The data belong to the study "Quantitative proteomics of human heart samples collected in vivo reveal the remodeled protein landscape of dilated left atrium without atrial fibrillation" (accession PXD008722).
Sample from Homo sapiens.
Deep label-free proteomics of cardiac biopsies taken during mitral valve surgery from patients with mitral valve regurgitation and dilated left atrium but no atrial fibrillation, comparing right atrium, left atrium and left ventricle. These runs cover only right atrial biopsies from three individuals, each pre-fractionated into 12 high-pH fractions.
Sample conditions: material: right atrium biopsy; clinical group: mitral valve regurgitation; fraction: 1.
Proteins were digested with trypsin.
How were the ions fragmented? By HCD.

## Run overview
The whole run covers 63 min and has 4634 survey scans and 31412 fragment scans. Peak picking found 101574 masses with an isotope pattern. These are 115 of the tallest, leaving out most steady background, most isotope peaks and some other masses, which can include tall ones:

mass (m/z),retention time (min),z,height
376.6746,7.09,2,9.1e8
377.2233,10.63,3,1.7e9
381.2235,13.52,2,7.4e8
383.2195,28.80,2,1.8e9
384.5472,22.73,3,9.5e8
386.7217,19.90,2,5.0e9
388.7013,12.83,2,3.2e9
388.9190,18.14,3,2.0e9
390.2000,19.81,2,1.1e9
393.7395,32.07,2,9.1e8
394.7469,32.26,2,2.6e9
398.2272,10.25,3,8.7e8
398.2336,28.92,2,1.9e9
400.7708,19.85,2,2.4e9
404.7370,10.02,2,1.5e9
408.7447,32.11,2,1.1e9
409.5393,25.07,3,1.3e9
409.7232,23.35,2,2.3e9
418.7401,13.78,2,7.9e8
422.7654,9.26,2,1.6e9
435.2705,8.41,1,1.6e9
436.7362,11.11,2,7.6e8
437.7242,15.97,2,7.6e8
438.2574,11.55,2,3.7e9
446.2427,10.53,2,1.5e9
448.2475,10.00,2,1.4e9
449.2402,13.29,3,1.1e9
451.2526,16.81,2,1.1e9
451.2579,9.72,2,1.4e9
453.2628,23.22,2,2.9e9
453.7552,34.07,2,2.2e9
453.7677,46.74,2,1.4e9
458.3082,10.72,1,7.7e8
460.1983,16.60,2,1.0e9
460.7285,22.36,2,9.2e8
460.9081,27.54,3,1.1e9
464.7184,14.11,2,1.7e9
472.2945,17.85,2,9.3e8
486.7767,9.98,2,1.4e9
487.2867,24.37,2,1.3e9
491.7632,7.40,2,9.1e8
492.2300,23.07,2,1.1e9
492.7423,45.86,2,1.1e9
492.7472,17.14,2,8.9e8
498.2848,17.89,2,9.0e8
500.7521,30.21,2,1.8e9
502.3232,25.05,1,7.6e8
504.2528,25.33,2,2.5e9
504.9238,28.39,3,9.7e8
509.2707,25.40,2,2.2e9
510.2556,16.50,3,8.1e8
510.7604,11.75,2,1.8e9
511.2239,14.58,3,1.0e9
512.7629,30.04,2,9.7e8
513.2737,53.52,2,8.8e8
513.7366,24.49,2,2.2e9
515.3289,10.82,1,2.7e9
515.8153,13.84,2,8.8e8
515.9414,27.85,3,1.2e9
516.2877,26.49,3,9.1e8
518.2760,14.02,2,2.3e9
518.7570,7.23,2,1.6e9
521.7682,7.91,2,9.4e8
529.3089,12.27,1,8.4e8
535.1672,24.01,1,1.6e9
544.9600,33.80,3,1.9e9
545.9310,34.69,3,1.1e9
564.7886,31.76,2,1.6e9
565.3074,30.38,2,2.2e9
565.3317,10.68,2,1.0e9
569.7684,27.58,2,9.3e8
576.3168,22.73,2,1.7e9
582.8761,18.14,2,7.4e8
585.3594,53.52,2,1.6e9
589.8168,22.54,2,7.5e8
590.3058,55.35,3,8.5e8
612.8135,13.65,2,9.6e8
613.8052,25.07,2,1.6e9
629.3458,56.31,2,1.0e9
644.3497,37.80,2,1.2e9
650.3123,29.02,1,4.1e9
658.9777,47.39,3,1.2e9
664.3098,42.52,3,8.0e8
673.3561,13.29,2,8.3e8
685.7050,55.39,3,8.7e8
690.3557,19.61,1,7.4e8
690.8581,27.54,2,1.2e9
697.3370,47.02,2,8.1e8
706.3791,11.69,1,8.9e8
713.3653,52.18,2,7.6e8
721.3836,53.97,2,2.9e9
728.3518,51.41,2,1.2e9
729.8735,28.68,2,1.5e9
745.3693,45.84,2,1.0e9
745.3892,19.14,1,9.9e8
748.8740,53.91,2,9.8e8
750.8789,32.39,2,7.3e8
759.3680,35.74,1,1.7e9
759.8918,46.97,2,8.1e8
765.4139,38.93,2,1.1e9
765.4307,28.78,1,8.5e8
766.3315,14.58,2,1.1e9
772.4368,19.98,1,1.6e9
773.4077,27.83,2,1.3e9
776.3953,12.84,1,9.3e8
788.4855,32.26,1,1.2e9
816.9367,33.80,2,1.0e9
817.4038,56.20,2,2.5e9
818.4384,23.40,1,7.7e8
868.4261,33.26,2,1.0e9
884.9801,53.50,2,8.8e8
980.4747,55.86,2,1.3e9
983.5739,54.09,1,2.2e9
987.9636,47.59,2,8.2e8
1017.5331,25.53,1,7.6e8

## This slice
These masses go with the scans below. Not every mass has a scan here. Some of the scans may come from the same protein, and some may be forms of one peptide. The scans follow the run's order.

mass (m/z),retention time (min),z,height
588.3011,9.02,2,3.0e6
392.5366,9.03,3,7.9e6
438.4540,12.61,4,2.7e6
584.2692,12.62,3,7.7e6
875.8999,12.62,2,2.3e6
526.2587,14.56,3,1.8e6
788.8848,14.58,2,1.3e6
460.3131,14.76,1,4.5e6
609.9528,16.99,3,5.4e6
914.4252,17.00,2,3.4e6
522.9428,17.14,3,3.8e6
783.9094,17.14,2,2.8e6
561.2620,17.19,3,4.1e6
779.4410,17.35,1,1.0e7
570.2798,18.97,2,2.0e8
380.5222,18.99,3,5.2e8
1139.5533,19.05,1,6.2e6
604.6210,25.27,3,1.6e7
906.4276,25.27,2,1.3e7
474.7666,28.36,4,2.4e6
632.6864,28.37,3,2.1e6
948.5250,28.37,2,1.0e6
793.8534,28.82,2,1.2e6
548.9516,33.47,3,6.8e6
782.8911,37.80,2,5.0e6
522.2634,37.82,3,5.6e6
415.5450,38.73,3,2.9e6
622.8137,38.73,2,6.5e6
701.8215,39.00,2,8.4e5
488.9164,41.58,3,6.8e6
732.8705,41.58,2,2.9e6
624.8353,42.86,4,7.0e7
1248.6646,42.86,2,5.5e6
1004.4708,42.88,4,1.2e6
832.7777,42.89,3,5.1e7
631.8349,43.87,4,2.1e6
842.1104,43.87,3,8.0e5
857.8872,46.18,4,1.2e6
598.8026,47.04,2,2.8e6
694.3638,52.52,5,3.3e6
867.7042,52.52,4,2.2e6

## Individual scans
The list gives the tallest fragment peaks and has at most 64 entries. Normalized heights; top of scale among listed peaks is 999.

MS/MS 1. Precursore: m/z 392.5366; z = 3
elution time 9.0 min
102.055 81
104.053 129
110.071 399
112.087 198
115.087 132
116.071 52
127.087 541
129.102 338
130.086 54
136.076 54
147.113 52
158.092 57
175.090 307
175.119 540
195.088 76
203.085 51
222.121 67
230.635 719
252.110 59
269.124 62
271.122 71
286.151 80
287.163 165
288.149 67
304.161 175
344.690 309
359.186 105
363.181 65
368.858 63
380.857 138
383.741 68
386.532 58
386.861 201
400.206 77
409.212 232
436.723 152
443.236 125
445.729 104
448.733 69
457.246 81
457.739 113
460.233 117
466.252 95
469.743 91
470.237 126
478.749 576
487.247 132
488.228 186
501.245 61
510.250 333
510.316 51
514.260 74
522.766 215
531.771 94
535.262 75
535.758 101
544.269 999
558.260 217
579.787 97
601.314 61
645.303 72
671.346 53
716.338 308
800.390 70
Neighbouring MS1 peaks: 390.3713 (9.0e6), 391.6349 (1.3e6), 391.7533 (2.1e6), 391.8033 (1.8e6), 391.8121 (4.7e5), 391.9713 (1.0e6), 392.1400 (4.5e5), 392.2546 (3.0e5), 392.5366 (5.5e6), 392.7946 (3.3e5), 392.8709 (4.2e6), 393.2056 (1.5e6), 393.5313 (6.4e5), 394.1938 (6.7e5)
Rank 1: AMRELDRER
How sure: almost certain
From: Charged multivesicular body protein 2a (CHMP2A, O43633)
Fragment ions: imm E (102.055); imm M (104.053); imm R-NH3 (112.087); y1-NH3+ (158.092); a2+ (175.090); y1+ (175.119); b2+ (203.085); y3-NH3++ (222.121); y3++ (230.635); y2-H2O+ (286.151); y4++ (288.149); y2+ (304.161); y5++ (344.690); b3+ (359.186); y8+++ (368.858); prec-H2O+++ (386.532); prec-NH3+++ (386.861); y6-H2O++ (400.206); y6++ (409.212); b7++ (436.723); y3-NH3+ (443.236); a4+ (460.233); y7-NH3++ (478.749); b4+ (488.228); b8++ (501.245); int. RELD (514.260); y8-NH3++ (544.269); y4-NH3+ (558.260); b5+ (601.314); y5-NH3+ (671.346); b6+ (716.338); y6-NH3+ (800.390)

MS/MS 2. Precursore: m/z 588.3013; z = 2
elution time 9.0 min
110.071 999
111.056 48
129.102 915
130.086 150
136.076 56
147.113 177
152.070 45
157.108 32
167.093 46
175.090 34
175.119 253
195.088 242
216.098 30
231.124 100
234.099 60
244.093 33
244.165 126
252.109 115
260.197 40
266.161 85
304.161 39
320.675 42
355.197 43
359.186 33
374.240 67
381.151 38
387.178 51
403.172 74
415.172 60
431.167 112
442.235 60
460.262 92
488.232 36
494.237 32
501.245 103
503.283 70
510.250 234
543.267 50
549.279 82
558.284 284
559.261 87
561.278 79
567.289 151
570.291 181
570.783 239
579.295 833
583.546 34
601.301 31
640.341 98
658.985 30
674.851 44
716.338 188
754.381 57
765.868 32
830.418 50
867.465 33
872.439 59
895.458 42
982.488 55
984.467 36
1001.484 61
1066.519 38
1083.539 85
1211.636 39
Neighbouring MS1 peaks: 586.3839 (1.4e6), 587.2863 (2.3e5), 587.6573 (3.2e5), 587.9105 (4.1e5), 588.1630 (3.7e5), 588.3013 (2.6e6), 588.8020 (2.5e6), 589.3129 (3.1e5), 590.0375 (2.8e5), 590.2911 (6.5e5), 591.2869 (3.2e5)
Same neutral mass as scan 1, at another charge and at about the same time. Recurring here: that scan's b3+, b4+, b6+, b8++, y1+ and y2+.
Rank 1: AMRELDRER
How sure: almost certain
From: Charged multivesicular body protein 2a (CHMP2A, O43633)
Fragment ions: y1-H2O+ (157.108); a2+ (175.090); y1+ (175.119); y2+ (304.161); b3+ (359.186); y3+ (460.262); b4+ (488.232); b8++ (501.245); prec-H2O++ (579.295); b6+ (716.338); b7+ (872.439); b8+ (1001.484)

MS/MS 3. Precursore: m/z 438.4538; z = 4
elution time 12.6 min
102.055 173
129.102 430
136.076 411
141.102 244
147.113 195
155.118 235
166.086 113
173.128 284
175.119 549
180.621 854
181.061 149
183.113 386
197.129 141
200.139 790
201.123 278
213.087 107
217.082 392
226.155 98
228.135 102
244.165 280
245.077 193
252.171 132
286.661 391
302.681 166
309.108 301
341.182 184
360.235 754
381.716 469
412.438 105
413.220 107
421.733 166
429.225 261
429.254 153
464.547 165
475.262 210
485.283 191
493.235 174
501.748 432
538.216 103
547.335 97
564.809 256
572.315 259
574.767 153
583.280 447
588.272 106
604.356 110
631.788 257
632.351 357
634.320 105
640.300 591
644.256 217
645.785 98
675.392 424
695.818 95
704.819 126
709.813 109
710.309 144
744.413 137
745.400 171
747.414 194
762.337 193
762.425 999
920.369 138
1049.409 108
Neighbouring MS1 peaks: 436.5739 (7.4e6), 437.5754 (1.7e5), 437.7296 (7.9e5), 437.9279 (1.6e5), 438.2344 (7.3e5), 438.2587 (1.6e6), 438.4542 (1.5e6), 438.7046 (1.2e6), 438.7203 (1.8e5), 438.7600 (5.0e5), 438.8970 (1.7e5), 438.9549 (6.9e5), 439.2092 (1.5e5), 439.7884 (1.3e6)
Rank 1: NLDENYC(cam)RNPDGKR
How sure: almost certain
From: Plasminogen (PLG, P00747)
Fragment ions: imm E (102.055); imm Y (136.076); y1+ (175.119); y3++ (180.621); a2+ (200.139); int. PD (213.087); int. DE-CO (217.082); b2+ (228.135); int. DE (245.077); y5++ (286.661); y3+ (360.235); y7-NH3++ (413.220); y7++ (421.733); y4+ (475.262); y8-NH3++ (493.235); y8++ (501.748); y5+ (572.315); y9-NH3++ (574.767); y9++ (583.280); y10-NH3++ (631.788); y10++ (640.300); y11-H2O++ (695.818); y11++ (704.819); y12++ (762.337)
Looks chimeric with: LSQRFPK, charge 2, m/z 438.26; its peaks: y1+ (147.113); b2+ (201.123); y2+ (244.165); b4+ (485.283); y4+ (547.335); b5+ (632.351); y5+ (675.392); y6+ (762.425)

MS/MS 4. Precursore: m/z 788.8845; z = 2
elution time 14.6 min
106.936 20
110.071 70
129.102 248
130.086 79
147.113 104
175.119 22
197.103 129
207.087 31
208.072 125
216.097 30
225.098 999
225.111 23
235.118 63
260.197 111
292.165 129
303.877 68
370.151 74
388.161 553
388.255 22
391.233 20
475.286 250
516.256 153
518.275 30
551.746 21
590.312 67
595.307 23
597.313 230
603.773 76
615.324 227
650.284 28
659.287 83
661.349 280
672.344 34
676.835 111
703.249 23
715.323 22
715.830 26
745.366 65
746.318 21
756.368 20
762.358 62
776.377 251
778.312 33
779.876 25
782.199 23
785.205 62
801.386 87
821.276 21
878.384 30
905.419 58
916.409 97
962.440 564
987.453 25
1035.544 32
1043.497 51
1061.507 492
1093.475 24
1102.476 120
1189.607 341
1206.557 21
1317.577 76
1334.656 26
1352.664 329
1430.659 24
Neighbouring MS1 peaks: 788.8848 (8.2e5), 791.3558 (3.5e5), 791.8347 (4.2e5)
Rank 1: SHYKVGEN(deam)ADSQIK
How sure: almost certain
From: Histone H1.0 (H1-0, P07305)
Fragment ions: imm H (110.071); y1-H2O+ (129.102); y1-NH3+ (130.086); y1+ (147.113); a2+ (197.103); b2-H2O+ (207.087); int. SQ (216.097); b2+ (225.098); y2+ (260.197); int. YK (292.165); b3-H2O+ (370.151); b3+ (388.161); y3+ (388.255); int. YKV (391.233); y4+ (475.286); b4+ (516.256); b10++ (551.746); y5+ (590.312); y11++ (595.307); b5-H2O+ (597.313); b5+ (615.324); b12-H2O++ (650.284); b12++ (659.287); y6+ (661.349); b6+ (672.344); y12++ (676.835); b13++ (715.830); y13++ (745.366); y7+ (776.377); prec-H2O++ (779.876); b7+ (801.386); y8+ (905.419); b8+ (916.409); y9+ (962.440); b9+ (987.453); y10-H2O+ (1043.497); y10+ (1061.507); b10+ (1102.476); y11+ (1189.607); b12+ (1317.577); y12-H2O+ (1334.656); y12+ (1352.664); b13+ (1430.659)

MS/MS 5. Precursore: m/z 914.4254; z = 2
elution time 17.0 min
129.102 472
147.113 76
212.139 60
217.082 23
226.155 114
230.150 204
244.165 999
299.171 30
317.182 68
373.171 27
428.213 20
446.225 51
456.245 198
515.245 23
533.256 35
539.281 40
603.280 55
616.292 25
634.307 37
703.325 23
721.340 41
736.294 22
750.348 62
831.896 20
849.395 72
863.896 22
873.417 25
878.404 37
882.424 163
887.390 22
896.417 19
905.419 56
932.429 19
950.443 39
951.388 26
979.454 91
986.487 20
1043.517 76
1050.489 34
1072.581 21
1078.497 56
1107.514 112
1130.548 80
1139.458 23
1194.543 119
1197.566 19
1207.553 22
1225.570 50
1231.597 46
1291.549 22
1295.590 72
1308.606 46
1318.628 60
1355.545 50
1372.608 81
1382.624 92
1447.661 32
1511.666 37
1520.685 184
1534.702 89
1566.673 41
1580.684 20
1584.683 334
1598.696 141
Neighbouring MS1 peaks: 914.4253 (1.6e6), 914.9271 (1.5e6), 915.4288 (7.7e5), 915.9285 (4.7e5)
Rank 1: TKSESTSGATQFM(ox)PDPK
How sure: almost certain
From: MICOS complex subunit MIC27 (APOOL, Q6UXV4)
Fragment ions: y1-H2O+ (129.102); y1+ (147.113); b2-H2O+ (212.139); int. SE (217.082); y2-H2O+ (226.155); b2+ (230.150); y2+ (244.165); b3-H2O+ (299.171); b3+ (317.182); b4-H2O+ (428.213); b4+ (446.225); y4+ (456.245); b5-H2O+ (515.245); b5+ (533.256); y5-CH4SO+ (539.281); y5+ (603.280); b6-H2O+ (616.292); b6+ (634.307); b7-H2O+ (703.325); b7+ (721.340); y6+ (750.348); y16-CH4SO++ (831.896); b9+ (849.395); y16++ (863.896); y7+ (878.404); prec-CH4SO++ (882.424); prec-H2O++ (905.419); b10-H2O+ (932.429); b10+ (950.443); y8+ (979.454); y9-CH4SO+ (986.487); y10-CH4SO+ (1043.517); y9+ (1050.489); b11+ (1078.497); y10+ (1107.514); y11-CH4SO+ (1130.548); y11+ (1194.543); a12+ (1197.566); b12-H2O+ (1207.553); b12+ (1225.570); y12-CH4SO+ (1231.597); y12+ (1295.590); b13-CH4SO+ (1308.606); y13-CH4SO+ (1318.628); b13+ (1372.608); y13+ (1382.624); y14-CH4SO+ (1447.661); y14+ (1511.666); b15-CH4SO+ (1520.685); y15-CH4SO+ (1534.702); b15-H2O+ (1566.673); y15-H2O+ (1580.684); b15+ (1584.683); y15+ (1598.696)

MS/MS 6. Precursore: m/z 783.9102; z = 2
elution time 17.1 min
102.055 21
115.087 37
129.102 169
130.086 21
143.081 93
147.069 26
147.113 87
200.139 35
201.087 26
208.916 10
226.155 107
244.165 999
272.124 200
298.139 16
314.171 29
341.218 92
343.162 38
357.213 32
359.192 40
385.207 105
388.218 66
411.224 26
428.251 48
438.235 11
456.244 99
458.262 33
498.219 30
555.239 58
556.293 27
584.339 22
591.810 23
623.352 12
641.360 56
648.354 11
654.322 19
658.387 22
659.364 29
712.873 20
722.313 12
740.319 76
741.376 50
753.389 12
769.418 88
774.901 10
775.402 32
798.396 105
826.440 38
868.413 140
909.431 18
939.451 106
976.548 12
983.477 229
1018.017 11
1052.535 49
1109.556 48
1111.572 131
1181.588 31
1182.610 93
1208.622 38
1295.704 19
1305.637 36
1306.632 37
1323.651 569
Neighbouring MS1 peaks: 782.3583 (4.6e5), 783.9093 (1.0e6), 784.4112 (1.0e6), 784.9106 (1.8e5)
Rank 1: AAELAKGQGPGEVDPK
How sure: almost certain
From: NADH dehydrogenase [ubiquinone] 1 beta subcomplex subunit 7 (NDUFB7, P17568)
Fragment ions: imm E (102.055); a2+ (115.087); y1-H2O+ (129.102); y1-NH3+ (130.086); b2+ (143.081); y1+ (147.113); int. AK (200.139); int. AE (201.087); y2-H2O+ (226.155); y2+ (244.165); b3+ (272.124); int. AEL (314.171); a4+ (357.213); y3+ (359.192); b4+ (385.207); a5+ (428.251); b5-H2O+ (438.235); b5+ (456.244); y4+ (458.262); int. PGEVD (498.219); y11++ (556.293); b6+ (584.339); y12++ (591.810); b7-H2O+ (623.352); b7+ (641.360); y13++ (648.354); y14++ (712.873); y7+ (741.376); b8+ (769.418); prec-H2O++ (774.901); prec-NH3++ (775.402); y8+ (798.396); b9+ (826.440); y9-NH3+ (909.431); y10+ (983.477); b12+ (1109.556); y11+ (1111.572); y12+ (1182.610); b13+ (1208.622); y13+ (1295.704); b14-H2O+ (1305.637); b14-NH3+ (1306.632); b14+ (1323.651)

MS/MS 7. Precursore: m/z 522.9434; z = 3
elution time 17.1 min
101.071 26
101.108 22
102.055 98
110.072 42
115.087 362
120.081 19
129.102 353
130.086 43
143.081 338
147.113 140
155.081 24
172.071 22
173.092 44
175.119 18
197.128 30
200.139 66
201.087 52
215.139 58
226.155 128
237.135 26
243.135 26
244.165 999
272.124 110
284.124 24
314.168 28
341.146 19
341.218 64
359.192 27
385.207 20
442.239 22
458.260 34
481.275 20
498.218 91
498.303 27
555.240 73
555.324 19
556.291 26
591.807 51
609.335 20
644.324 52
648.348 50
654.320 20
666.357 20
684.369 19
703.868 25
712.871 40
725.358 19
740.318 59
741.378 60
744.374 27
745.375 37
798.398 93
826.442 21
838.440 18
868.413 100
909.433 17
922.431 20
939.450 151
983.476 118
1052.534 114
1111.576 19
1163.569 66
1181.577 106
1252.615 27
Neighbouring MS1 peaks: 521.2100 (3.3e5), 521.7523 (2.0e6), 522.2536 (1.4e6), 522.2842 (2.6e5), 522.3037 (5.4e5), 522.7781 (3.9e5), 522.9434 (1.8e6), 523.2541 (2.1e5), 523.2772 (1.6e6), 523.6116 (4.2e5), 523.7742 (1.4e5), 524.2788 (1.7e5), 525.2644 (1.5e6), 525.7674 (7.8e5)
The same neutral mass as scan 6, at another charge and at about the same time. Recurring here: scan 6's y7+, y8+, y10+, y11+, y11++, y12++, y13++ and y14++.
Rank 1: AAELAKGQGPGEVDPK
How sure: almost certain
From: NADH dehydrogenase [ubiquinone] 1 beta subcomplex subunit 7 (NDUFB7, P17568)
Fragment ions: imm Q (101.071); imm K (101.108); imm E (102.055); a2+ (115.087); y1-H2O+ (129.102); y1-NH3+ (130.086); b2+ (143.081); y1+ (147.113); int. GP (155.081); int. AE-CO (173.092); int. AK (200.139); int. AE (201.087); int. EL-CO (215.139); y2-H2O+ (226.155); int. EL (243.135); y2+ (244.165); b3+ (272.124); int. PGE (284.124); int. AEL (314.168); int. GPGE (341.146); y3+ (359.192); b4+ (385.207); y4+ (458.260); int. PGEVD (498.218); y11++ (556.291); y12++ (591.807); y6+ (644.324); y13++ (648.348); y14-H2O++ (703.868); y14++ (712.871); y7+ (741.378); y8+ (798.398); b9+ (826.442); y9-NH3+ (909.433); y10+ (983.476); y11+ (1111.576)

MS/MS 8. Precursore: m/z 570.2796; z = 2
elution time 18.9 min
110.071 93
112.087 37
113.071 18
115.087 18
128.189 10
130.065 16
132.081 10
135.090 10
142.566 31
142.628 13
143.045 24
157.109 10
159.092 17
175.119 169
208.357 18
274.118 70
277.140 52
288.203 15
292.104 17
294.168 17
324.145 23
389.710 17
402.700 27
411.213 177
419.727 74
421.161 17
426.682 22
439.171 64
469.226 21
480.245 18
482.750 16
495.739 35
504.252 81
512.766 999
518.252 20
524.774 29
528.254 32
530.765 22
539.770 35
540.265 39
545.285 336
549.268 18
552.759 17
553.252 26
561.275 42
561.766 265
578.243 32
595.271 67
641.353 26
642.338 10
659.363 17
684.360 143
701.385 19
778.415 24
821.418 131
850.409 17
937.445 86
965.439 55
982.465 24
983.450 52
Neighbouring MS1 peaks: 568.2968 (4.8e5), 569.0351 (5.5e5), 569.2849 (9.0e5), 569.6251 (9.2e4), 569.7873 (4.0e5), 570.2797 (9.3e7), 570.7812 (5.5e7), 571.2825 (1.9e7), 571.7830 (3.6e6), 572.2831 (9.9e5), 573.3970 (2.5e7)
Rank 1: DWHRPC(cam)LR
How sure: almost certain
From: Cysteine-rich protein 2 (CRIP2, P52943)
Fragment ions: imm H (110.071); imm R-NH3 (112.087); y1-H2O+ (157.109); imm W (159.092); y1+ (175.119); a2+ (274.118); y2+ (288.203); int. HR (294.168); int. WH (324.145); y6-NH3++ (411.213); y6++ (419.727); b3-H2O+ (421.161); b6++ (426.682); b3+ (439.171); int. WHR (480.245); y7-NH3++ (504.252); y7++ (512.766); y4-NH3+ (528.254); y4+ (545.285); prec-H2O++ (561.275); prec-NH3++ (561.766); b4-NH3+ (578.243); b4+ (595.271); y5-NH3+ (684.360); y5+ (701.385); y6-NH3+ (821.418); a7+ (937.445); b7+ (965.439)

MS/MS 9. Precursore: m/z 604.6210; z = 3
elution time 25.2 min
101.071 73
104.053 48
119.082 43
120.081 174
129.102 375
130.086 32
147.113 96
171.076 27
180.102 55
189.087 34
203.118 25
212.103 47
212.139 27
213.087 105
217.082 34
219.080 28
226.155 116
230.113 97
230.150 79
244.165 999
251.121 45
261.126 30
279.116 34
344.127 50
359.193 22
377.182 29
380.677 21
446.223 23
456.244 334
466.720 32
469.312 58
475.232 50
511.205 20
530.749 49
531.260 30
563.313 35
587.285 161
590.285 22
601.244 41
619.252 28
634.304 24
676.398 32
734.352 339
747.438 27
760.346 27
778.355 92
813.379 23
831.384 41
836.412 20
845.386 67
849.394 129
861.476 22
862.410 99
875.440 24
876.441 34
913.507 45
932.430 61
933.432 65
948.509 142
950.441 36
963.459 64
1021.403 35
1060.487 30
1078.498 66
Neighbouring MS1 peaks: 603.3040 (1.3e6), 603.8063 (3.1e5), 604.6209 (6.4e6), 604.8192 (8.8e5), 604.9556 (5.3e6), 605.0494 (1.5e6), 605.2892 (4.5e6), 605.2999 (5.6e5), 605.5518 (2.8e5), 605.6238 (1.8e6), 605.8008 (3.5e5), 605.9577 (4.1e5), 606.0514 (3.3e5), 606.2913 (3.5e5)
Compared with scan 5, this peptide measures about 16.00 Da lighter. Recurring here: scan 5's b4+, b6+, b9+, b10+, b11+, y1+, y2+ and y4+. Shifted by that mass: scan 5's y5+ to 587.285, y6+ to 734.352, y7+ to 862.410, y8+ to 963.459.
Rank 1: TKSESTSGATQFMPDPK
How sure: almost certain
From: MICOS complex subunit MIC27 (APOOL, Q6UXV4)
Fragment ions: imm Q (101.071); imm M (104.053); imm F (120.081); y1-H2O+ (129.102); y1-NH3+ (130.086); y1+ (147.113); int. ST-H2O (171.076); y3++ (180.102); int. ST (189.087); int. TQ-H2O (212.103); b2-H2O+ (212.139); int. PD (213.087); int. SE (217.082); y2-H2O+ (226.155); int. TQ (230.113); b2+ (230.150); y2+ (244.165); int. FM-CO (251.121); int. FM (279.116); int. MPD (344.127); y3+ (359.193); int. TQF (377.182); b8-H2O++ (380.677); b4+ (446.223); y4+ (456.244); b10-H2O++ (466.720); b11-H2O++ (530.749); y5+ (587.285); b6+ (634.304); y6+ (734.352); b8-H2O+ (760.346); b8+ (778.355); b9-H2O+ (831.384); y7-NH3+ (845.386); b9+ (849.394); y7+ (862.410); b10-H2O+ (932.430); b10-H2O+ M+1 (933.432); b10+ (950.441); y8+ (963.459); b11-H2O+ (1060.487); b11+ (1078.498)
Looks chimeric with: LM(ox)SNALSTVTR, charge 2, m/z 604.82; its peaks: b2+ (261.126); y5+ (563.313); y6+ (676.398); y7+ (747.438); y8+ (861.476); y9+ (948.509)

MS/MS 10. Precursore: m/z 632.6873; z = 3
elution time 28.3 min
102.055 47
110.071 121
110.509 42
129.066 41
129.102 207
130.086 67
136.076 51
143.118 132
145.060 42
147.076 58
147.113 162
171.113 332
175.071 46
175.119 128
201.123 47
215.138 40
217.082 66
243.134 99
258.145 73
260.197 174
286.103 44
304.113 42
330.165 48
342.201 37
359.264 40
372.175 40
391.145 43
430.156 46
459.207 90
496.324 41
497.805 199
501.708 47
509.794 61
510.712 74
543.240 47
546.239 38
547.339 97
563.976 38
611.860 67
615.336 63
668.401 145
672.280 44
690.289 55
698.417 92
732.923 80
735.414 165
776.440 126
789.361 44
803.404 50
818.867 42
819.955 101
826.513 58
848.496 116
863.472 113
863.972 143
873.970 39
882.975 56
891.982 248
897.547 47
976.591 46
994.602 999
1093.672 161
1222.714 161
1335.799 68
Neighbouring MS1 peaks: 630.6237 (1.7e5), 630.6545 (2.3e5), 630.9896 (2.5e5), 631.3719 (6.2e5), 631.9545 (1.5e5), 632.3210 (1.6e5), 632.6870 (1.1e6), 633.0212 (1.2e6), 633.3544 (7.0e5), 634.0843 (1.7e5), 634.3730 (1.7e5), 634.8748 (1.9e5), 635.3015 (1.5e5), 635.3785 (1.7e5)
Rank 1: LGSSSEIEVPAKTTHVLK
How sure: almost certain
From: MICOS complex subunit MIC27 (APOOL, Q6UXV4)
Fragment ions: imm E (102.055); imm H (110.071); y1-H2O+ (129.102); y1-NH3+ (130.086); a2+ (143.118); int. GS (145.060); int. SS-CO (147.076); y1+ (147.113); b2+ (171.113); int. SS (175.071); int. EI-CO (215.138); int. SE (217.082); int. EI (243.134); b3+ (258.145); y2+ (260.197); int. SSE-H2O (286.103); int. SSE (304.113); int. SEI (330.165); int. IEV (342.201); y3+ (359.264); int. EIE (372.175); int. SSSE (391.145); int. SEIE (459.207); y4+ (496.324); y9++ (497.805); b6-H2O+ (543.240); y10++ (547.339); y11++ (611.860); y12++ (668.401); y6+ (698.417); y13++ (732.923); y14++ (776.440); y15++ (819.955); y7+ (826.513); y16++ (863.472); y16++ M+1 (863.972); y17-H2O++ (882.975); y17++ (891.982); y8+ (897.547); y9-H2O+ (976.591); y9+ (994.602); y10+ (1093.672); y11+ (1222.714); y12+ (1335.799)

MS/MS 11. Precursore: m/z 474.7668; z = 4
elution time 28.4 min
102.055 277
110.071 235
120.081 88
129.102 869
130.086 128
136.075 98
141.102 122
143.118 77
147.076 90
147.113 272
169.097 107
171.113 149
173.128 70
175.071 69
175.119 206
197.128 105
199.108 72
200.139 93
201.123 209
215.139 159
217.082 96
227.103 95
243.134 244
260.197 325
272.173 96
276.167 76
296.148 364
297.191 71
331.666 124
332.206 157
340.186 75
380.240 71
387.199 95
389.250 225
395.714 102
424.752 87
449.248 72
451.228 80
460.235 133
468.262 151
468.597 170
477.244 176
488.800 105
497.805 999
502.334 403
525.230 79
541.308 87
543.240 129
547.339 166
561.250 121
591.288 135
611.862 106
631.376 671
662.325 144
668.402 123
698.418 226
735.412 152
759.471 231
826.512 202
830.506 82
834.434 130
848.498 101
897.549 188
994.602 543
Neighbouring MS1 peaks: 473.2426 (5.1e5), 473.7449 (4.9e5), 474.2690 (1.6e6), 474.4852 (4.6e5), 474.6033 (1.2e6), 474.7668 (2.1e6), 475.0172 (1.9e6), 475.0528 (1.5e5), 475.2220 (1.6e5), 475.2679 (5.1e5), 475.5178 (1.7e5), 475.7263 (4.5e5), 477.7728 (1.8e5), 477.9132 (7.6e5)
Same neutral mass as scan 10, at another charge and at about the same time. Recurring here: that scan's y6+, y7+, y8+, y9+, y9++, y10++, y11++ and y12++.
Rank 1: LGSSSEIEVPAKTTHVLK
How sure: almost certain
From: MICOS complex subunit MIC27 (APOOL, Q6UXV4)
Fragment ions: imm E (102.055); imm H (110.071); y1-H2O+ (129.102); y1-NH3+ (130.086); a2+ (143.118); y1+ (147.113); b2+ (171.113); y2+ (260.197); int. PAK (297.191); y9+++ (332.206); y9-H2O++ (488.800); y9++ (497.805); b6-H2O+ (543.240); y10++ (547.339); b6+ (561.250); y11++ (611.862); y12++ (668.402); y6+ (698.418); y7+ (826.512); y8+ (897.549); y9+ (994.602)

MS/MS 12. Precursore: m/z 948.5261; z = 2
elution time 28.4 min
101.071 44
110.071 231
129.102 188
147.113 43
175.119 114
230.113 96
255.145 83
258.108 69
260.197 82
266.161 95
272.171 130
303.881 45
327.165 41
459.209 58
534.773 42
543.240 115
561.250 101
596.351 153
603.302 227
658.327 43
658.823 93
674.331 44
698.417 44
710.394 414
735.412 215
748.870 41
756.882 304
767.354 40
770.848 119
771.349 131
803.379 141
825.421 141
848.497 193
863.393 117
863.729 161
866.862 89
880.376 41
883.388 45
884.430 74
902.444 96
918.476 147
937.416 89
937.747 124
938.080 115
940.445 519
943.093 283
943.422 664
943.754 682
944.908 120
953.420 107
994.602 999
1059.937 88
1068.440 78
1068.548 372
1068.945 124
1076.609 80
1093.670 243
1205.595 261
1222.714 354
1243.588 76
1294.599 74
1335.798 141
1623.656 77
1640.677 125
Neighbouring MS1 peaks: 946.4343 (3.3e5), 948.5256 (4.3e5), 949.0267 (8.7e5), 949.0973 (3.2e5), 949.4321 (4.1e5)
The same neutral mass as scan 11, at another charge and at about the same time. Shared peaks include scan 11's b6+, y1+, y2+, y6+ and y9+.
Rank 1: LGSSSEIEVPAKTTHVLK
How sure: highly likely
From: MICOS complex subunit MIC27 (APOOL, Q6UXV4)
Fragment ions: imm H (110.071); y1-H2O+ (129.102); y1+ (147.113); y2+ (260.197); b4-H2O+ (327.165); int. SEIE (459.209); b6-H2O+ (543.240); b6+ (561.250); b7+ (674.331); y6+ (698.417); b8+ (803.379); b9-H2O+ (884.430); b9+ (902.444); y9+ (994.602); y10+ (1093.670); y11+ (1222.714); y12+ (1335.798)

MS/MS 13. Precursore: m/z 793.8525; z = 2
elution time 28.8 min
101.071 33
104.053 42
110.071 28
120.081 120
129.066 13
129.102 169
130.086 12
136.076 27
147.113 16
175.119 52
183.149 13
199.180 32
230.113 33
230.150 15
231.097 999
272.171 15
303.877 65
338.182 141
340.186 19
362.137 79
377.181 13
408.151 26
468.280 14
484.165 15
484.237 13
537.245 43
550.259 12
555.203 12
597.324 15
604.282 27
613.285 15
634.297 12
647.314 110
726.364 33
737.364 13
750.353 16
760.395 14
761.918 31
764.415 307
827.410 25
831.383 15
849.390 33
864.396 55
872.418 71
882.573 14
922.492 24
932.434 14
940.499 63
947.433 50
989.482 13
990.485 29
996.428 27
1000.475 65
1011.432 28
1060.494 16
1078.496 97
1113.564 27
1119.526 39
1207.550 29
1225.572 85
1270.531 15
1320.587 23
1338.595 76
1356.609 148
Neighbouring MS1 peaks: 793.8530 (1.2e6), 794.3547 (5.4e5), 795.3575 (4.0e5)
Relative to scan 9, this peptide measures about 225.15 Da lighter. The peaks in common include scan 9's b2+, b6+, b9+ and b11+. Shifted by that mass: that scan's y4+ to 231.097 (y2+ here), y5+ to 362.137 (y3+ here).
Rank 1: TKSESTSGATQFMPD
How sure: almost certain
From: MICOS complex subunit MIC27 (APOOL, Q6UXV4)
Fragment ions: imm Q (101.071); imm M (104.053); imm F (120.081); int. GA (129.066); int. TQ (230.113); b2+ (230.150); y2+ (231.097); y3+ (362.137); int. TQF (377.181); b12-H2O++ (604.282); b12++ (613.285); b6+ (634.297); b9-H2O+ (831.383); b9+ (849.390); b10-H2O+ (932.434); b11-H2O+ (1060.494); b11+ (1078.496); b12-H2O+ (1207.550); b12+ (1225.572); y12+ (1270.531); b13-H2O+ (1338.595); b13+ (1356.609)

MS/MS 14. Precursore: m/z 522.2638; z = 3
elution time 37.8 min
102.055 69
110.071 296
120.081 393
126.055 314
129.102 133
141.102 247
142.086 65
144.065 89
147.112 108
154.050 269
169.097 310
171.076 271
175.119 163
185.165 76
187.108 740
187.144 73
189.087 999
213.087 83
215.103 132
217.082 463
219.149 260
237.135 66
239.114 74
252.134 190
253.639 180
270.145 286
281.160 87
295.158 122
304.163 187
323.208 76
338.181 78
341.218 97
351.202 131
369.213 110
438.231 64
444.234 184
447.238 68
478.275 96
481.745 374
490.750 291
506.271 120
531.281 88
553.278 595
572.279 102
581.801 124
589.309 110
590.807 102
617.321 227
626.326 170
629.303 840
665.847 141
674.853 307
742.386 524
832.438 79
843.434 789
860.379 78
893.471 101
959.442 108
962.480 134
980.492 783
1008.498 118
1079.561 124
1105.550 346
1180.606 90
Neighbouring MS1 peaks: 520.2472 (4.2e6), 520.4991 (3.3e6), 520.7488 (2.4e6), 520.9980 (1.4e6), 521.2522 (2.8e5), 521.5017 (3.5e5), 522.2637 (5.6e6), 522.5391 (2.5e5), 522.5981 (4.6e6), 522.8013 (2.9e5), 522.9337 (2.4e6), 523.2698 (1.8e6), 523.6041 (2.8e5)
Rank 1: SEPATVHTIGSYFR
How sure: almost certain
From: Fibronectin type III and SPRY domain-containing protein 2 (FSD2, A1L4K1)
Fragment ions: imm E (102.055); imm H (110.071); imm F (120.081); int. PA-CO (141.102); int. PA (169.097); y1+ (175.119); a2+ (189.087); b2+ (217.082); int. VH (237.135); int. HT (239.114); int. PAT-H2O (252.134); int. PAT (270.145); int. TVH (338.181); int. PATV (369.213); y8-H2O++ (481.745); y8++ (490.750); int. PATVH (506.271); y9-H2O++ (531.281); y4+ (572.279); y10-H2O++ (581.801); y10++ (590.807); y11-H2O++ (617.321); y11++ (626.326); y5+ (629.303); y12-H2O++ (665.847); y12++ (674.853); y6+ (742.386); y7+ (843.434); y8-H2O+ (962.480); y8+ (980.492); y9+ (1079.561); y10+ (1180.606)

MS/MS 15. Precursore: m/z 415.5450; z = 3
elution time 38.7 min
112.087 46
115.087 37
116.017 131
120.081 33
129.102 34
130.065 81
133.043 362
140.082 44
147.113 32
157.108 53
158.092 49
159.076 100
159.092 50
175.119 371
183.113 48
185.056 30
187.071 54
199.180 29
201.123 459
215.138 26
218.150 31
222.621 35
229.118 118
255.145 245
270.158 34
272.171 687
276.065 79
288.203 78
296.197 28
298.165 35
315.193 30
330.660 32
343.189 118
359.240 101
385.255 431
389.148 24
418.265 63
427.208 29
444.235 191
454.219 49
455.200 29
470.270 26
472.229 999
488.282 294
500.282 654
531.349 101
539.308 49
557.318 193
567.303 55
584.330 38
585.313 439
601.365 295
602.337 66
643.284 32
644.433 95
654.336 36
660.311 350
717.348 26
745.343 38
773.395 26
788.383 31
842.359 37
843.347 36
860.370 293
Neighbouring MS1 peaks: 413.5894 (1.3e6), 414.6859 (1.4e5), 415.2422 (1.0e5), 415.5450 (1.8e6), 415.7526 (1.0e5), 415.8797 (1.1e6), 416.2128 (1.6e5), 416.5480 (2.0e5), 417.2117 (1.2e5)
Rank 1: RWELC(cam)DIPR
How sure: almost certain
From: Plasminogen (PLG, P00747)
Fragment ions: imm R-NH3 (112.087); imm C(cam) (133.043); y1-H2O+ (157.108); y1-NH3+ (158.092); imm W (159.092); y1+ (175.119); int. DI-CO (201.123); int. DI (229.118); y2-NH3+ (255.145); y2+ (272.171); int. C(cam)D (276.065); a2+ (315.193); y5++ (330.660); b2+ (343.189); y3+ (385.255); int. LC(cam)D (389.148); a3+ (444.235); b3-H2O+ (454.219); b3-NH3+ (455.200); b3+ (472.229); y4+ (500.282); a4+ (557.318); b4-H2O+ (567.303); b4+ (585.313); y5-NH3+ (643.284); y5+ (660.311); a5+ (717.348); b5+ (745.343); y6+ (773.395); b6-H2O+ (842.359); b6-NH3+ (843.347); b6+ (860.370)

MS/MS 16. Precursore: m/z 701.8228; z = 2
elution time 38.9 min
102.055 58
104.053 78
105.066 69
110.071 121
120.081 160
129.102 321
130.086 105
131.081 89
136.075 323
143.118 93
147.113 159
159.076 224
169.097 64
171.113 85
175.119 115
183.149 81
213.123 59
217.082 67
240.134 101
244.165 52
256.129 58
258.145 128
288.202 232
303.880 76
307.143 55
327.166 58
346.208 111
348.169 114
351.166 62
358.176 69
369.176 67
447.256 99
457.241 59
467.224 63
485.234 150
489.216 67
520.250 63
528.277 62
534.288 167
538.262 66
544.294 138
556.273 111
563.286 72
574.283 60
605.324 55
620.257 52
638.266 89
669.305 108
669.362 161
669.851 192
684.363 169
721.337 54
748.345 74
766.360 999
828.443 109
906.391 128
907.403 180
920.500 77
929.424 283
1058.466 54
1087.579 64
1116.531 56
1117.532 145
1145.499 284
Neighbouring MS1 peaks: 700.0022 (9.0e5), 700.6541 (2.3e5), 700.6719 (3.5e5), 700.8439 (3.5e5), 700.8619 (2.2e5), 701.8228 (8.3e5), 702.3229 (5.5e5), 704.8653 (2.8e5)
Rank 1: TGVSEYPPYMMK
How sure: almost certain
From: Fibronectin type III and SPRY domain-containing protein 2 (FSD2, A1L4K1)
Fragment ions: imm E (102.055); imm M (104.053); y1-H2O+ (129.102); y1-NH3+ (130.086); a2+ (131.081); imm Y (136.075); y1+ (147.113); b2+ (159.076); b3-H2O+ (240.134); b3+ (258.145); b4-H2O+ (327.166); int. YPP (358.176); int. PPYM (489.216); int. PPYMM (620.257); y5+ (669.305); y6+ (766.360); y7+ (929.424); y8+ (1058.466); y9+ (1145.499)

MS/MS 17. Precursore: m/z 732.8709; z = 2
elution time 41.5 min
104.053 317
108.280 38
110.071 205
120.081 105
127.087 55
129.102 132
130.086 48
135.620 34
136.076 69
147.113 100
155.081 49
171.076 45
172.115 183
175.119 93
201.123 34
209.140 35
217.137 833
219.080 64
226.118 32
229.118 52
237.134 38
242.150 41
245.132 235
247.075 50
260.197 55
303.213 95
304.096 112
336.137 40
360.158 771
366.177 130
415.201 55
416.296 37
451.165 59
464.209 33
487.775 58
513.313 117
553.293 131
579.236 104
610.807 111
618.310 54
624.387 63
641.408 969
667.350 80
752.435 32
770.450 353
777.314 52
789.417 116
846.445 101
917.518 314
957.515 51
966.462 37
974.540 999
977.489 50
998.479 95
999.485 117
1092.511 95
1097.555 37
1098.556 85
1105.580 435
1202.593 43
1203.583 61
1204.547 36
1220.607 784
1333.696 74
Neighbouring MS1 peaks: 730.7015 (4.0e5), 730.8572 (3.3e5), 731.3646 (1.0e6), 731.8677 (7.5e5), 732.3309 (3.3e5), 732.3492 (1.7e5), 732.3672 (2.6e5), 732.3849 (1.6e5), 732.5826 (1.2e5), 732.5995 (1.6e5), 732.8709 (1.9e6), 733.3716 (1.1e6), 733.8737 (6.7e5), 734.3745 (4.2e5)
Rank 1: MLDMGFEPQIRK
How sure: almost certain
From: Probable ATP-dependent RNA helicase DDX17 (DDX17, Q92841) (or a close relative)
Fragment ions: imm M (104.053); imm F (120.081); y1-H2O+ (129.102); y1-NH3+ (130.086); y1+ (147.113); int. LD-CO (201.123); a2+ (217.137); int. DM-CO (219.080); int. PQ (226.118); int. LD (229.118); int. QI (242.150); b2+ (245.132); int. DM (247.075); y2+ (303.213); int. DMG (304.096); int. MGF (336.137); b3+ (360.158); y3+ (416.296); int. DMGF (451.165); y8++ (487.775); y9++ (553.293); y10++ (610.807); y5-NH3+ (624.387); y5+ (641.408); y11++ (667.350); y6-H2O+ (752.435); y6+ (770.450); y7+ (917.518); y8-NH3+ (957.515); y8+ (974.540); y9+ (1105.580); y10-H2O+ (1202.593); y10-NH3+ (1203.583); y10+ (1220.607); y11+ (1333.696)

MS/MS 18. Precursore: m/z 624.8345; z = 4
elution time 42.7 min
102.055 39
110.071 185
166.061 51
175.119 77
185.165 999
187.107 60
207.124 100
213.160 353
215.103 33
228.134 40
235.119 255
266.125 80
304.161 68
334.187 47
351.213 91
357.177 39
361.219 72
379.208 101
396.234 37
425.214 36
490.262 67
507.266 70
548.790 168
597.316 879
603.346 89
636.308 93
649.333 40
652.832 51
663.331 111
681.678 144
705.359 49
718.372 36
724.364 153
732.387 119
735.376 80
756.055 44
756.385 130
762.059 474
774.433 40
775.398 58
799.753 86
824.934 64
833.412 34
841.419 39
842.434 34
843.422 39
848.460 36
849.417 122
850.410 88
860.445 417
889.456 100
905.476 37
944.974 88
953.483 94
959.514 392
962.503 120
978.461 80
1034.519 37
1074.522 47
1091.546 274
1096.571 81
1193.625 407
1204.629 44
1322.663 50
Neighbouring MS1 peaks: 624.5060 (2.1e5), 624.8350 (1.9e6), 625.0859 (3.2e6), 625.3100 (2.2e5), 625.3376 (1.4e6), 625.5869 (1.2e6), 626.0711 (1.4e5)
Rank 1: VILGAHQEVNLEPHVQEIEVSR
How sure: almost certain
From: Plasminogen (PLG, P00747)
Fragment ions: imm E (102.055); imm H (110.071); y1+ (175.119); a2+ (185.165); int. VS (187.107); int. PH-CO (207.124); b2+ (213.160); int. NL (228.134); int. PH (235.119); int. HQ (266.125); int. PHV (334.187); int. QEV (357.177); y3+ (361.219); int. LGAH (379.208); y4+ (490.262); y9++ (548.790); y10++ (597.316); y5+ (603.346); y11-H2O++ (652.832); y17+++ (681.678); y18+++ (705.359); y12++ (718.372); y19+++ (724.364); y6+ (732.387); y20+++ (762.059); y13++ (775.398); y21+++ (799.753); y14++ (824.934); y7-H2O+ (842.434); y7-NH3+ (843.422); b8+ (848.460); y7+ (860.445); y15++ (889.456); y16-NH3++ (944.974); y16++ (953.483); y8+ (959.514); y9+ (1096.571); y10+ (1193.625); y11+ (1322.663)

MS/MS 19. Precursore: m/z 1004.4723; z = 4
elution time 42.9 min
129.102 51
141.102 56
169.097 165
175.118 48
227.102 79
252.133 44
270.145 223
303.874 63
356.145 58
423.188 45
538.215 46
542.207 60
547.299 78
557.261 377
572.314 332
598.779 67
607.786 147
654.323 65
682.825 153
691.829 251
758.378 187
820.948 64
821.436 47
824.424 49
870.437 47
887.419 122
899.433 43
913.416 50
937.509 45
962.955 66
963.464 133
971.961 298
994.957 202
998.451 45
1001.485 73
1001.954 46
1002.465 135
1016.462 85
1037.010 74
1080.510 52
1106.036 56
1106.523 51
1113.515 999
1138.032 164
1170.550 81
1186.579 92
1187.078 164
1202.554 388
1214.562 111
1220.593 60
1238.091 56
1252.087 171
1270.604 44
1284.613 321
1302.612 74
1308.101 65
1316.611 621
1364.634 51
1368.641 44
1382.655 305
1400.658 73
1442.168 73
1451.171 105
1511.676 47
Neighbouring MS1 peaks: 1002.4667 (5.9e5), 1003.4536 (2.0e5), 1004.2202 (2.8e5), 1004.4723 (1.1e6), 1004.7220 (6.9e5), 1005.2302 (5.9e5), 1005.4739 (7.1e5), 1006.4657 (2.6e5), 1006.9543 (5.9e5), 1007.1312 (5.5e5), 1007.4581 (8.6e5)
Rank 1: RYVQPPEMIGPM(ox)RPEQFSDEVEPATPEEGEPATQR as its M+1 isotope
How sure: highly likely
Fragment ions: int. PA-CO (141.102); int. PA (169.097); y1+ (175.118); int. PE (227.102); int. PAT-H2O (252.133); int. PAT (270.145); int. PEE (356.145); int. PEEGE (542.207); b4+ (547.299); y10++ (557.261); y5+ (572.314); y11-H2O++ (598.779); y11++ (607.786); y13-H2O++ (682.825); y13++ (691.829); y7+ (758.378); b7+ (870.437); y8+ (887.419); b15++ (899.433); b16++ (963.464); y9-H2O+ (998.451); b8+ (1001.485); y9+ (1016.462); b17++ (1037.010); b18++ (1080.510); y10+ (1113.515); b19++ (1138.032); b20++ (1202.554); y11+ (1214.562); b21++ (1252.087); b22-NH3++ (1308.101); b22++ (1316.611); y13-H2O+ (1364.634); y13+ (1382.655); b24++ (1400.658); b25-H2O++ (1442.168); b25++ (1451.171)

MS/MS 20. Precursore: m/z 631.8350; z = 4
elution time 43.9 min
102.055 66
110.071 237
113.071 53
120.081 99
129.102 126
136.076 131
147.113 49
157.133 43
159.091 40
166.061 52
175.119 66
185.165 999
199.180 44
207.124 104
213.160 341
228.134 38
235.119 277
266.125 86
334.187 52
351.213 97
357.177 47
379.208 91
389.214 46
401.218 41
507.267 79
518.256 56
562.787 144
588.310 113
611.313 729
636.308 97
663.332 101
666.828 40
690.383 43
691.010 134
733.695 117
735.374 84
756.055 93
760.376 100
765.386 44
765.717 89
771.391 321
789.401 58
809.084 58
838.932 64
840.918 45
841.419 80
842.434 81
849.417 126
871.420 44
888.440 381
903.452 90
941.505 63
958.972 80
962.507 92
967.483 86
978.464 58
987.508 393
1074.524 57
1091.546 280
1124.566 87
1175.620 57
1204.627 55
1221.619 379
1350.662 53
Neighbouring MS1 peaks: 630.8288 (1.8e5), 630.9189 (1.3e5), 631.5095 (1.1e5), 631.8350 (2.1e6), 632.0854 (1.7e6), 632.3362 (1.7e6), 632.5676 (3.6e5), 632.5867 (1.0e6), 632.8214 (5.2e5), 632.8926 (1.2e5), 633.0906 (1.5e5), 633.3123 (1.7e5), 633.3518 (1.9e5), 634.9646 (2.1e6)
Relative to scan 18, this peptide measures about 28.00 Da heavier. Recurring here: scan 18's b2+ and y1+. Shifted by that mass: that scan's y3+ to 389.214, y4+ to 518.256, y6+ to 760.376, y7+ to 888.440, y8+ to 987.508.
Rank 1: VILGAHQEVNLEPHVQEIEVS(fo)R
How sure: highly likely
From: Plasminogen (PLG, P00747)
Fragment ions: imm E (102.055); imm H (110.071); y1+ (175.119); a2+ (185.165); int. PH-CO (207.124); b2+ (213.160); int. NL (228.134); int. PH (235.119); int. HQ (266.125); int. PHV (334.187); int. QEV (357.177); int. LGAH (379.208); y3+ (389.214); y4+ (518.256); y9++ (562.787); y10++ (611.313); y11-H2O++ (666.828); y17+++ (691.010); y19+++ (733.695); y6+ (760.376); y20+++ (771.391); y13++ (789.401); y21+++ (809.084); y14++ (838.932); y7-NH3+ (871.420); y7+ (888.440); y15++ (903.452); y16-NH3++ (958.972); y16++ (967.483); y8+ (987.508); y9+ (1124.566); y10+ (1221.619); y11+ (1350.662)

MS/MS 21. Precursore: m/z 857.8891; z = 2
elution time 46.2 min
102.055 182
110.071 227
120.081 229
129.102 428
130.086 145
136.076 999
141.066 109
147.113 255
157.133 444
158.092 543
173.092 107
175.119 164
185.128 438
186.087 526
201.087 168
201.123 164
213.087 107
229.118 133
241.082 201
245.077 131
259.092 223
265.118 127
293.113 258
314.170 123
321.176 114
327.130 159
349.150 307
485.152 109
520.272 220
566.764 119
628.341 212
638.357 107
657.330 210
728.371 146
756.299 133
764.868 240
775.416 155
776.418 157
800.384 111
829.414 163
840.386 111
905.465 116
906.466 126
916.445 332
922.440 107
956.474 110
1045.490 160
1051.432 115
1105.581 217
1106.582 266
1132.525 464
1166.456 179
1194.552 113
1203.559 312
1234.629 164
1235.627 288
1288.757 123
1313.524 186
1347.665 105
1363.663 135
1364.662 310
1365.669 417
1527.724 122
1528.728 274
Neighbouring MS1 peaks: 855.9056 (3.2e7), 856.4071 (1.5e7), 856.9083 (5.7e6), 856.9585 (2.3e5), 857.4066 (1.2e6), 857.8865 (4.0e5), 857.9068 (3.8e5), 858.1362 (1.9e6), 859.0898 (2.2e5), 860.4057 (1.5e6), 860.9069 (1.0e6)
Rank 1: not identified

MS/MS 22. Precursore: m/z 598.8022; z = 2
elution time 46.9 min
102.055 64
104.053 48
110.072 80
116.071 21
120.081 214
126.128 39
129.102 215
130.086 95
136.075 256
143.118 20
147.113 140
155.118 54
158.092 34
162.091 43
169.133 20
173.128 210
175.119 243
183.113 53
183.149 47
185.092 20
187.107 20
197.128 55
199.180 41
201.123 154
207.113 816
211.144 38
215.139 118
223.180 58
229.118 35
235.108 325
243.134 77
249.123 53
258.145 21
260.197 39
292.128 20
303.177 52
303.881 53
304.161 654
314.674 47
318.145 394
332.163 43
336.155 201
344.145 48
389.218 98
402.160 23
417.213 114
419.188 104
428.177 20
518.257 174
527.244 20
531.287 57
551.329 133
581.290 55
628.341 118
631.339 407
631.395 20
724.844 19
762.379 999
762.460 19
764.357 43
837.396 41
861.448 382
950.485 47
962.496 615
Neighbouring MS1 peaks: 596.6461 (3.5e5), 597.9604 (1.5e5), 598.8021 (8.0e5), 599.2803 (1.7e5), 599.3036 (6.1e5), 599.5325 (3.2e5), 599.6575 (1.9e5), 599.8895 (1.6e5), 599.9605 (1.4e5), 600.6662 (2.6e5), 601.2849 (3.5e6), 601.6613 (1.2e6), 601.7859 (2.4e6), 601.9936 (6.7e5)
Rank 1: SFTVMLVDER
How sure: almost certain
From: Filamin-A-interacting protein 1 (FILIP1, Q7Z7B0)
Fragment ions: imm E (102.055); imm M (104.053); imm F (120.081); y1-NH3+ (158.092); int. TV-CO (173.128); y1+ (175.119); int. TV-H2O (183.113); int. TV (201.123); a2+ (207.113); b2+ (235.108); int. FT (249.123); y2+ (304.161); b3-H2O+ (318.145); int. TVM (332.163); b3+ (336.155); int. VDE (344.145); y3-NH3+ (402.160); b4-H2O+ (417.213); y3+ (419.188); y4+ (518.257); y5+ (631.339); y6+ (762.379); y7+ (861.448); y8+ (962.496)

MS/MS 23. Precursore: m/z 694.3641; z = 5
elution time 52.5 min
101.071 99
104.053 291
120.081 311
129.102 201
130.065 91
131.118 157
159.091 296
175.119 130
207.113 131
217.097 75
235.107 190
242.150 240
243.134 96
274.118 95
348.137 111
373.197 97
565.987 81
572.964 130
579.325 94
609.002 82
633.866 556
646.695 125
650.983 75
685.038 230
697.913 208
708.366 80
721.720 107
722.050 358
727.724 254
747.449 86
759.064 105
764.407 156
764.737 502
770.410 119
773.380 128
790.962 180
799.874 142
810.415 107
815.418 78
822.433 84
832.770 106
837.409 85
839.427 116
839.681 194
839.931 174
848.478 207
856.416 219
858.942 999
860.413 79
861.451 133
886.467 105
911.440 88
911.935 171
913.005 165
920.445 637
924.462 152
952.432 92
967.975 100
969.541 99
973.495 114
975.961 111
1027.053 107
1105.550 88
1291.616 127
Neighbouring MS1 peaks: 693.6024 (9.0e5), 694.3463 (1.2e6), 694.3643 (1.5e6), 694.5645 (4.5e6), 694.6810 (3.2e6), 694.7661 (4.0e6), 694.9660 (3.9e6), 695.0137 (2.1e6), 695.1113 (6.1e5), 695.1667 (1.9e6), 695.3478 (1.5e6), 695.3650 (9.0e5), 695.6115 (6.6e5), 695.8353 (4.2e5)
Rank 1: LPGDKEFVSWQQDLEDSVKPTQQARPTVIR
How sure: highly likely
From: 5'-AMP-activated protein kinase subunit beta-2 (PRKAB2, O43741)
Fragment ions: imm Q (101.071); imm F (120.081); imm W (159.091); y1+ (175.119); y15+++ (565.987); y16+++ (609.002); y11++ (633.866); y17+++ (646.695); y18+++ (685.038); y12++ (697.913); y19+++ (727.724); y13++ (747.449); y20+++ (770.410); y14++ (790.962); y15++ (848.478); y22+++ (861.451); b8+ (886.467); y16++ (913.005); y17++ (969.541); b9+ (973.495); y18++ (1027.053)

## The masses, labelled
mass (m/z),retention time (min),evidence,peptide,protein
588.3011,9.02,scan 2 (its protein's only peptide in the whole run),AMRELDRER,CHMP2A (rests on one peptide)
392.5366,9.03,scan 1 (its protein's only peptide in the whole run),AMRELDRER,CHMP2A (rests on one peptide)
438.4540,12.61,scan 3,NLDENYC(cam)RNPDGKR,PLG
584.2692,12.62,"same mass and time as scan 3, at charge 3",NLDENYC(cam)RNPDGKR,PLG
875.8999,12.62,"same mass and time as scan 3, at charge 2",NLDENYC(cam)RNPDGKR,PLG
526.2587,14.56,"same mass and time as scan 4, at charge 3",SHYKVGEN(deam)ADSQIK,H1-0
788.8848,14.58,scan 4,SHYKVGEN(deam)ADSQIK,H1-0
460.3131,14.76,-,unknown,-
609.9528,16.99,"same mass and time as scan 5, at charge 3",TKSESTSGATQFM(ox)PDPK,APOOL
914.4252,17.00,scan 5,TKSESTSGATQFM(ox)PDPK,APOOL
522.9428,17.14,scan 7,AAELAKGQGPGEVDPK,NDUFB7
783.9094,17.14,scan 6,AAELAKGQGPGEVDPK,NDUFB7
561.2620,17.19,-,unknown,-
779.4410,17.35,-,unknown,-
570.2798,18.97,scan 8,DWHRPC(cam)LR,CRIP2
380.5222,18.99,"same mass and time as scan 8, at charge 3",DWHRPC(cam)LR,CRIP2
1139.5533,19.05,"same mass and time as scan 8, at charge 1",DWHRPC(cam)LR,CRIP2
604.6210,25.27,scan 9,TKSESTSGATQFMPDPK,APOOL
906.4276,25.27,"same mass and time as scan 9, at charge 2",TKSESTSGATQFMPDPK,APOOL
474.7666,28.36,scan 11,LGSSSEIEVPAKTTHVLK,APOOL
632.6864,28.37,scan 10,LGSSSEIEVPAKTTHVLK,APOOL
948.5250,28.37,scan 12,LGSSSEIEVPAKTTHVLK,APOOL
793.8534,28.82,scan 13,TKSESTSGATQFMPD,APOOL
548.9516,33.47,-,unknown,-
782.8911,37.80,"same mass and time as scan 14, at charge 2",SEPATVHTIGSYFR,FSD2
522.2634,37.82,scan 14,SEPATVHTIGSYFR,FSD2
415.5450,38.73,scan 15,RWELC(cam)DIPR,PLG
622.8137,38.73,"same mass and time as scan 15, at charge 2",RWELC(cam)DIPR,PLG
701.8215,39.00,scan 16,TGVSEYPPYMMK,FSD2
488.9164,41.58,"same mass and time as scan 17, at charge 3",MLDMGFEPQIRK,DDX17 (or a close relative)
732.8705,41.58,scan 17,MLDMGFEPQIRK,DDX17 (or a close relative)
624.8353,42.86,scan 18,VILGAHQEVNLEPHVQEIEVSR,PLG
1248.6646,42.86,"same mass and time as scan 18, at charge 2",VILGAHQEVNLEPHVQEIEVSR,PLG
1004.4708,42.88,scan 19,RYVQPPEMIGPM(ox)RPEQFSDEVEPATPEEGEPATQR as its M+1 isotope,-
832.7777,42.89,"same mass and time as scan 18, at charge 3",VILGAHQEVNLEPHVQEIEVSR,PLG
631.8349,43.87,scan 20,VILGAHQEVNLEPHVQEIEVS(fo)R,PLG
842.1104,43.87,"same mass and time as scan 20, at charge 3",VILGAHQEVNLEPHVQEIEVS(fo)R,PLG
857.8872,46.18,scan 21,unknown,-
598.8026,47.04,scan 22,SFTVMLVDER,FILIP1
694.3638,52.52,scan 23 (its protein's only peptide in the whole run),LPGDKEFVSWQQDLEDSVKPTQQARPTVIR,PRKAB2 (rests on one peptide)
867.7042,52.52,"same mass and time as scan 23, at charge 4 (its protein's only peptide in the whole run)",LPGDKEFVSWQQDLEDSVKPTQQARPTVIR,PRKAB2 (rests on one peptide)

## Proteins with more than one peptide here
- Scans 3, 15, 18 and 20: 3 peptides of Plasminogen (PLG, P00747). These scans cover residues 253-261, 318-331 and 635-656 of its 810 residues.
- Scans 5, 9, 10, 11, 12 and 13: 3 peptides of MICOS complex subunit MIC27 (APOOL, Q6UXV4). These scans cover residues 201-218 and 233-249 of its 268 residues.
- Scans 14 and 16: 2 peptides of Fibronectin type III and SPRY domain-containing protein 2 (FSD2, A1L4K1). These scans cover residues 98-109 and 554-567 of its 749 residues.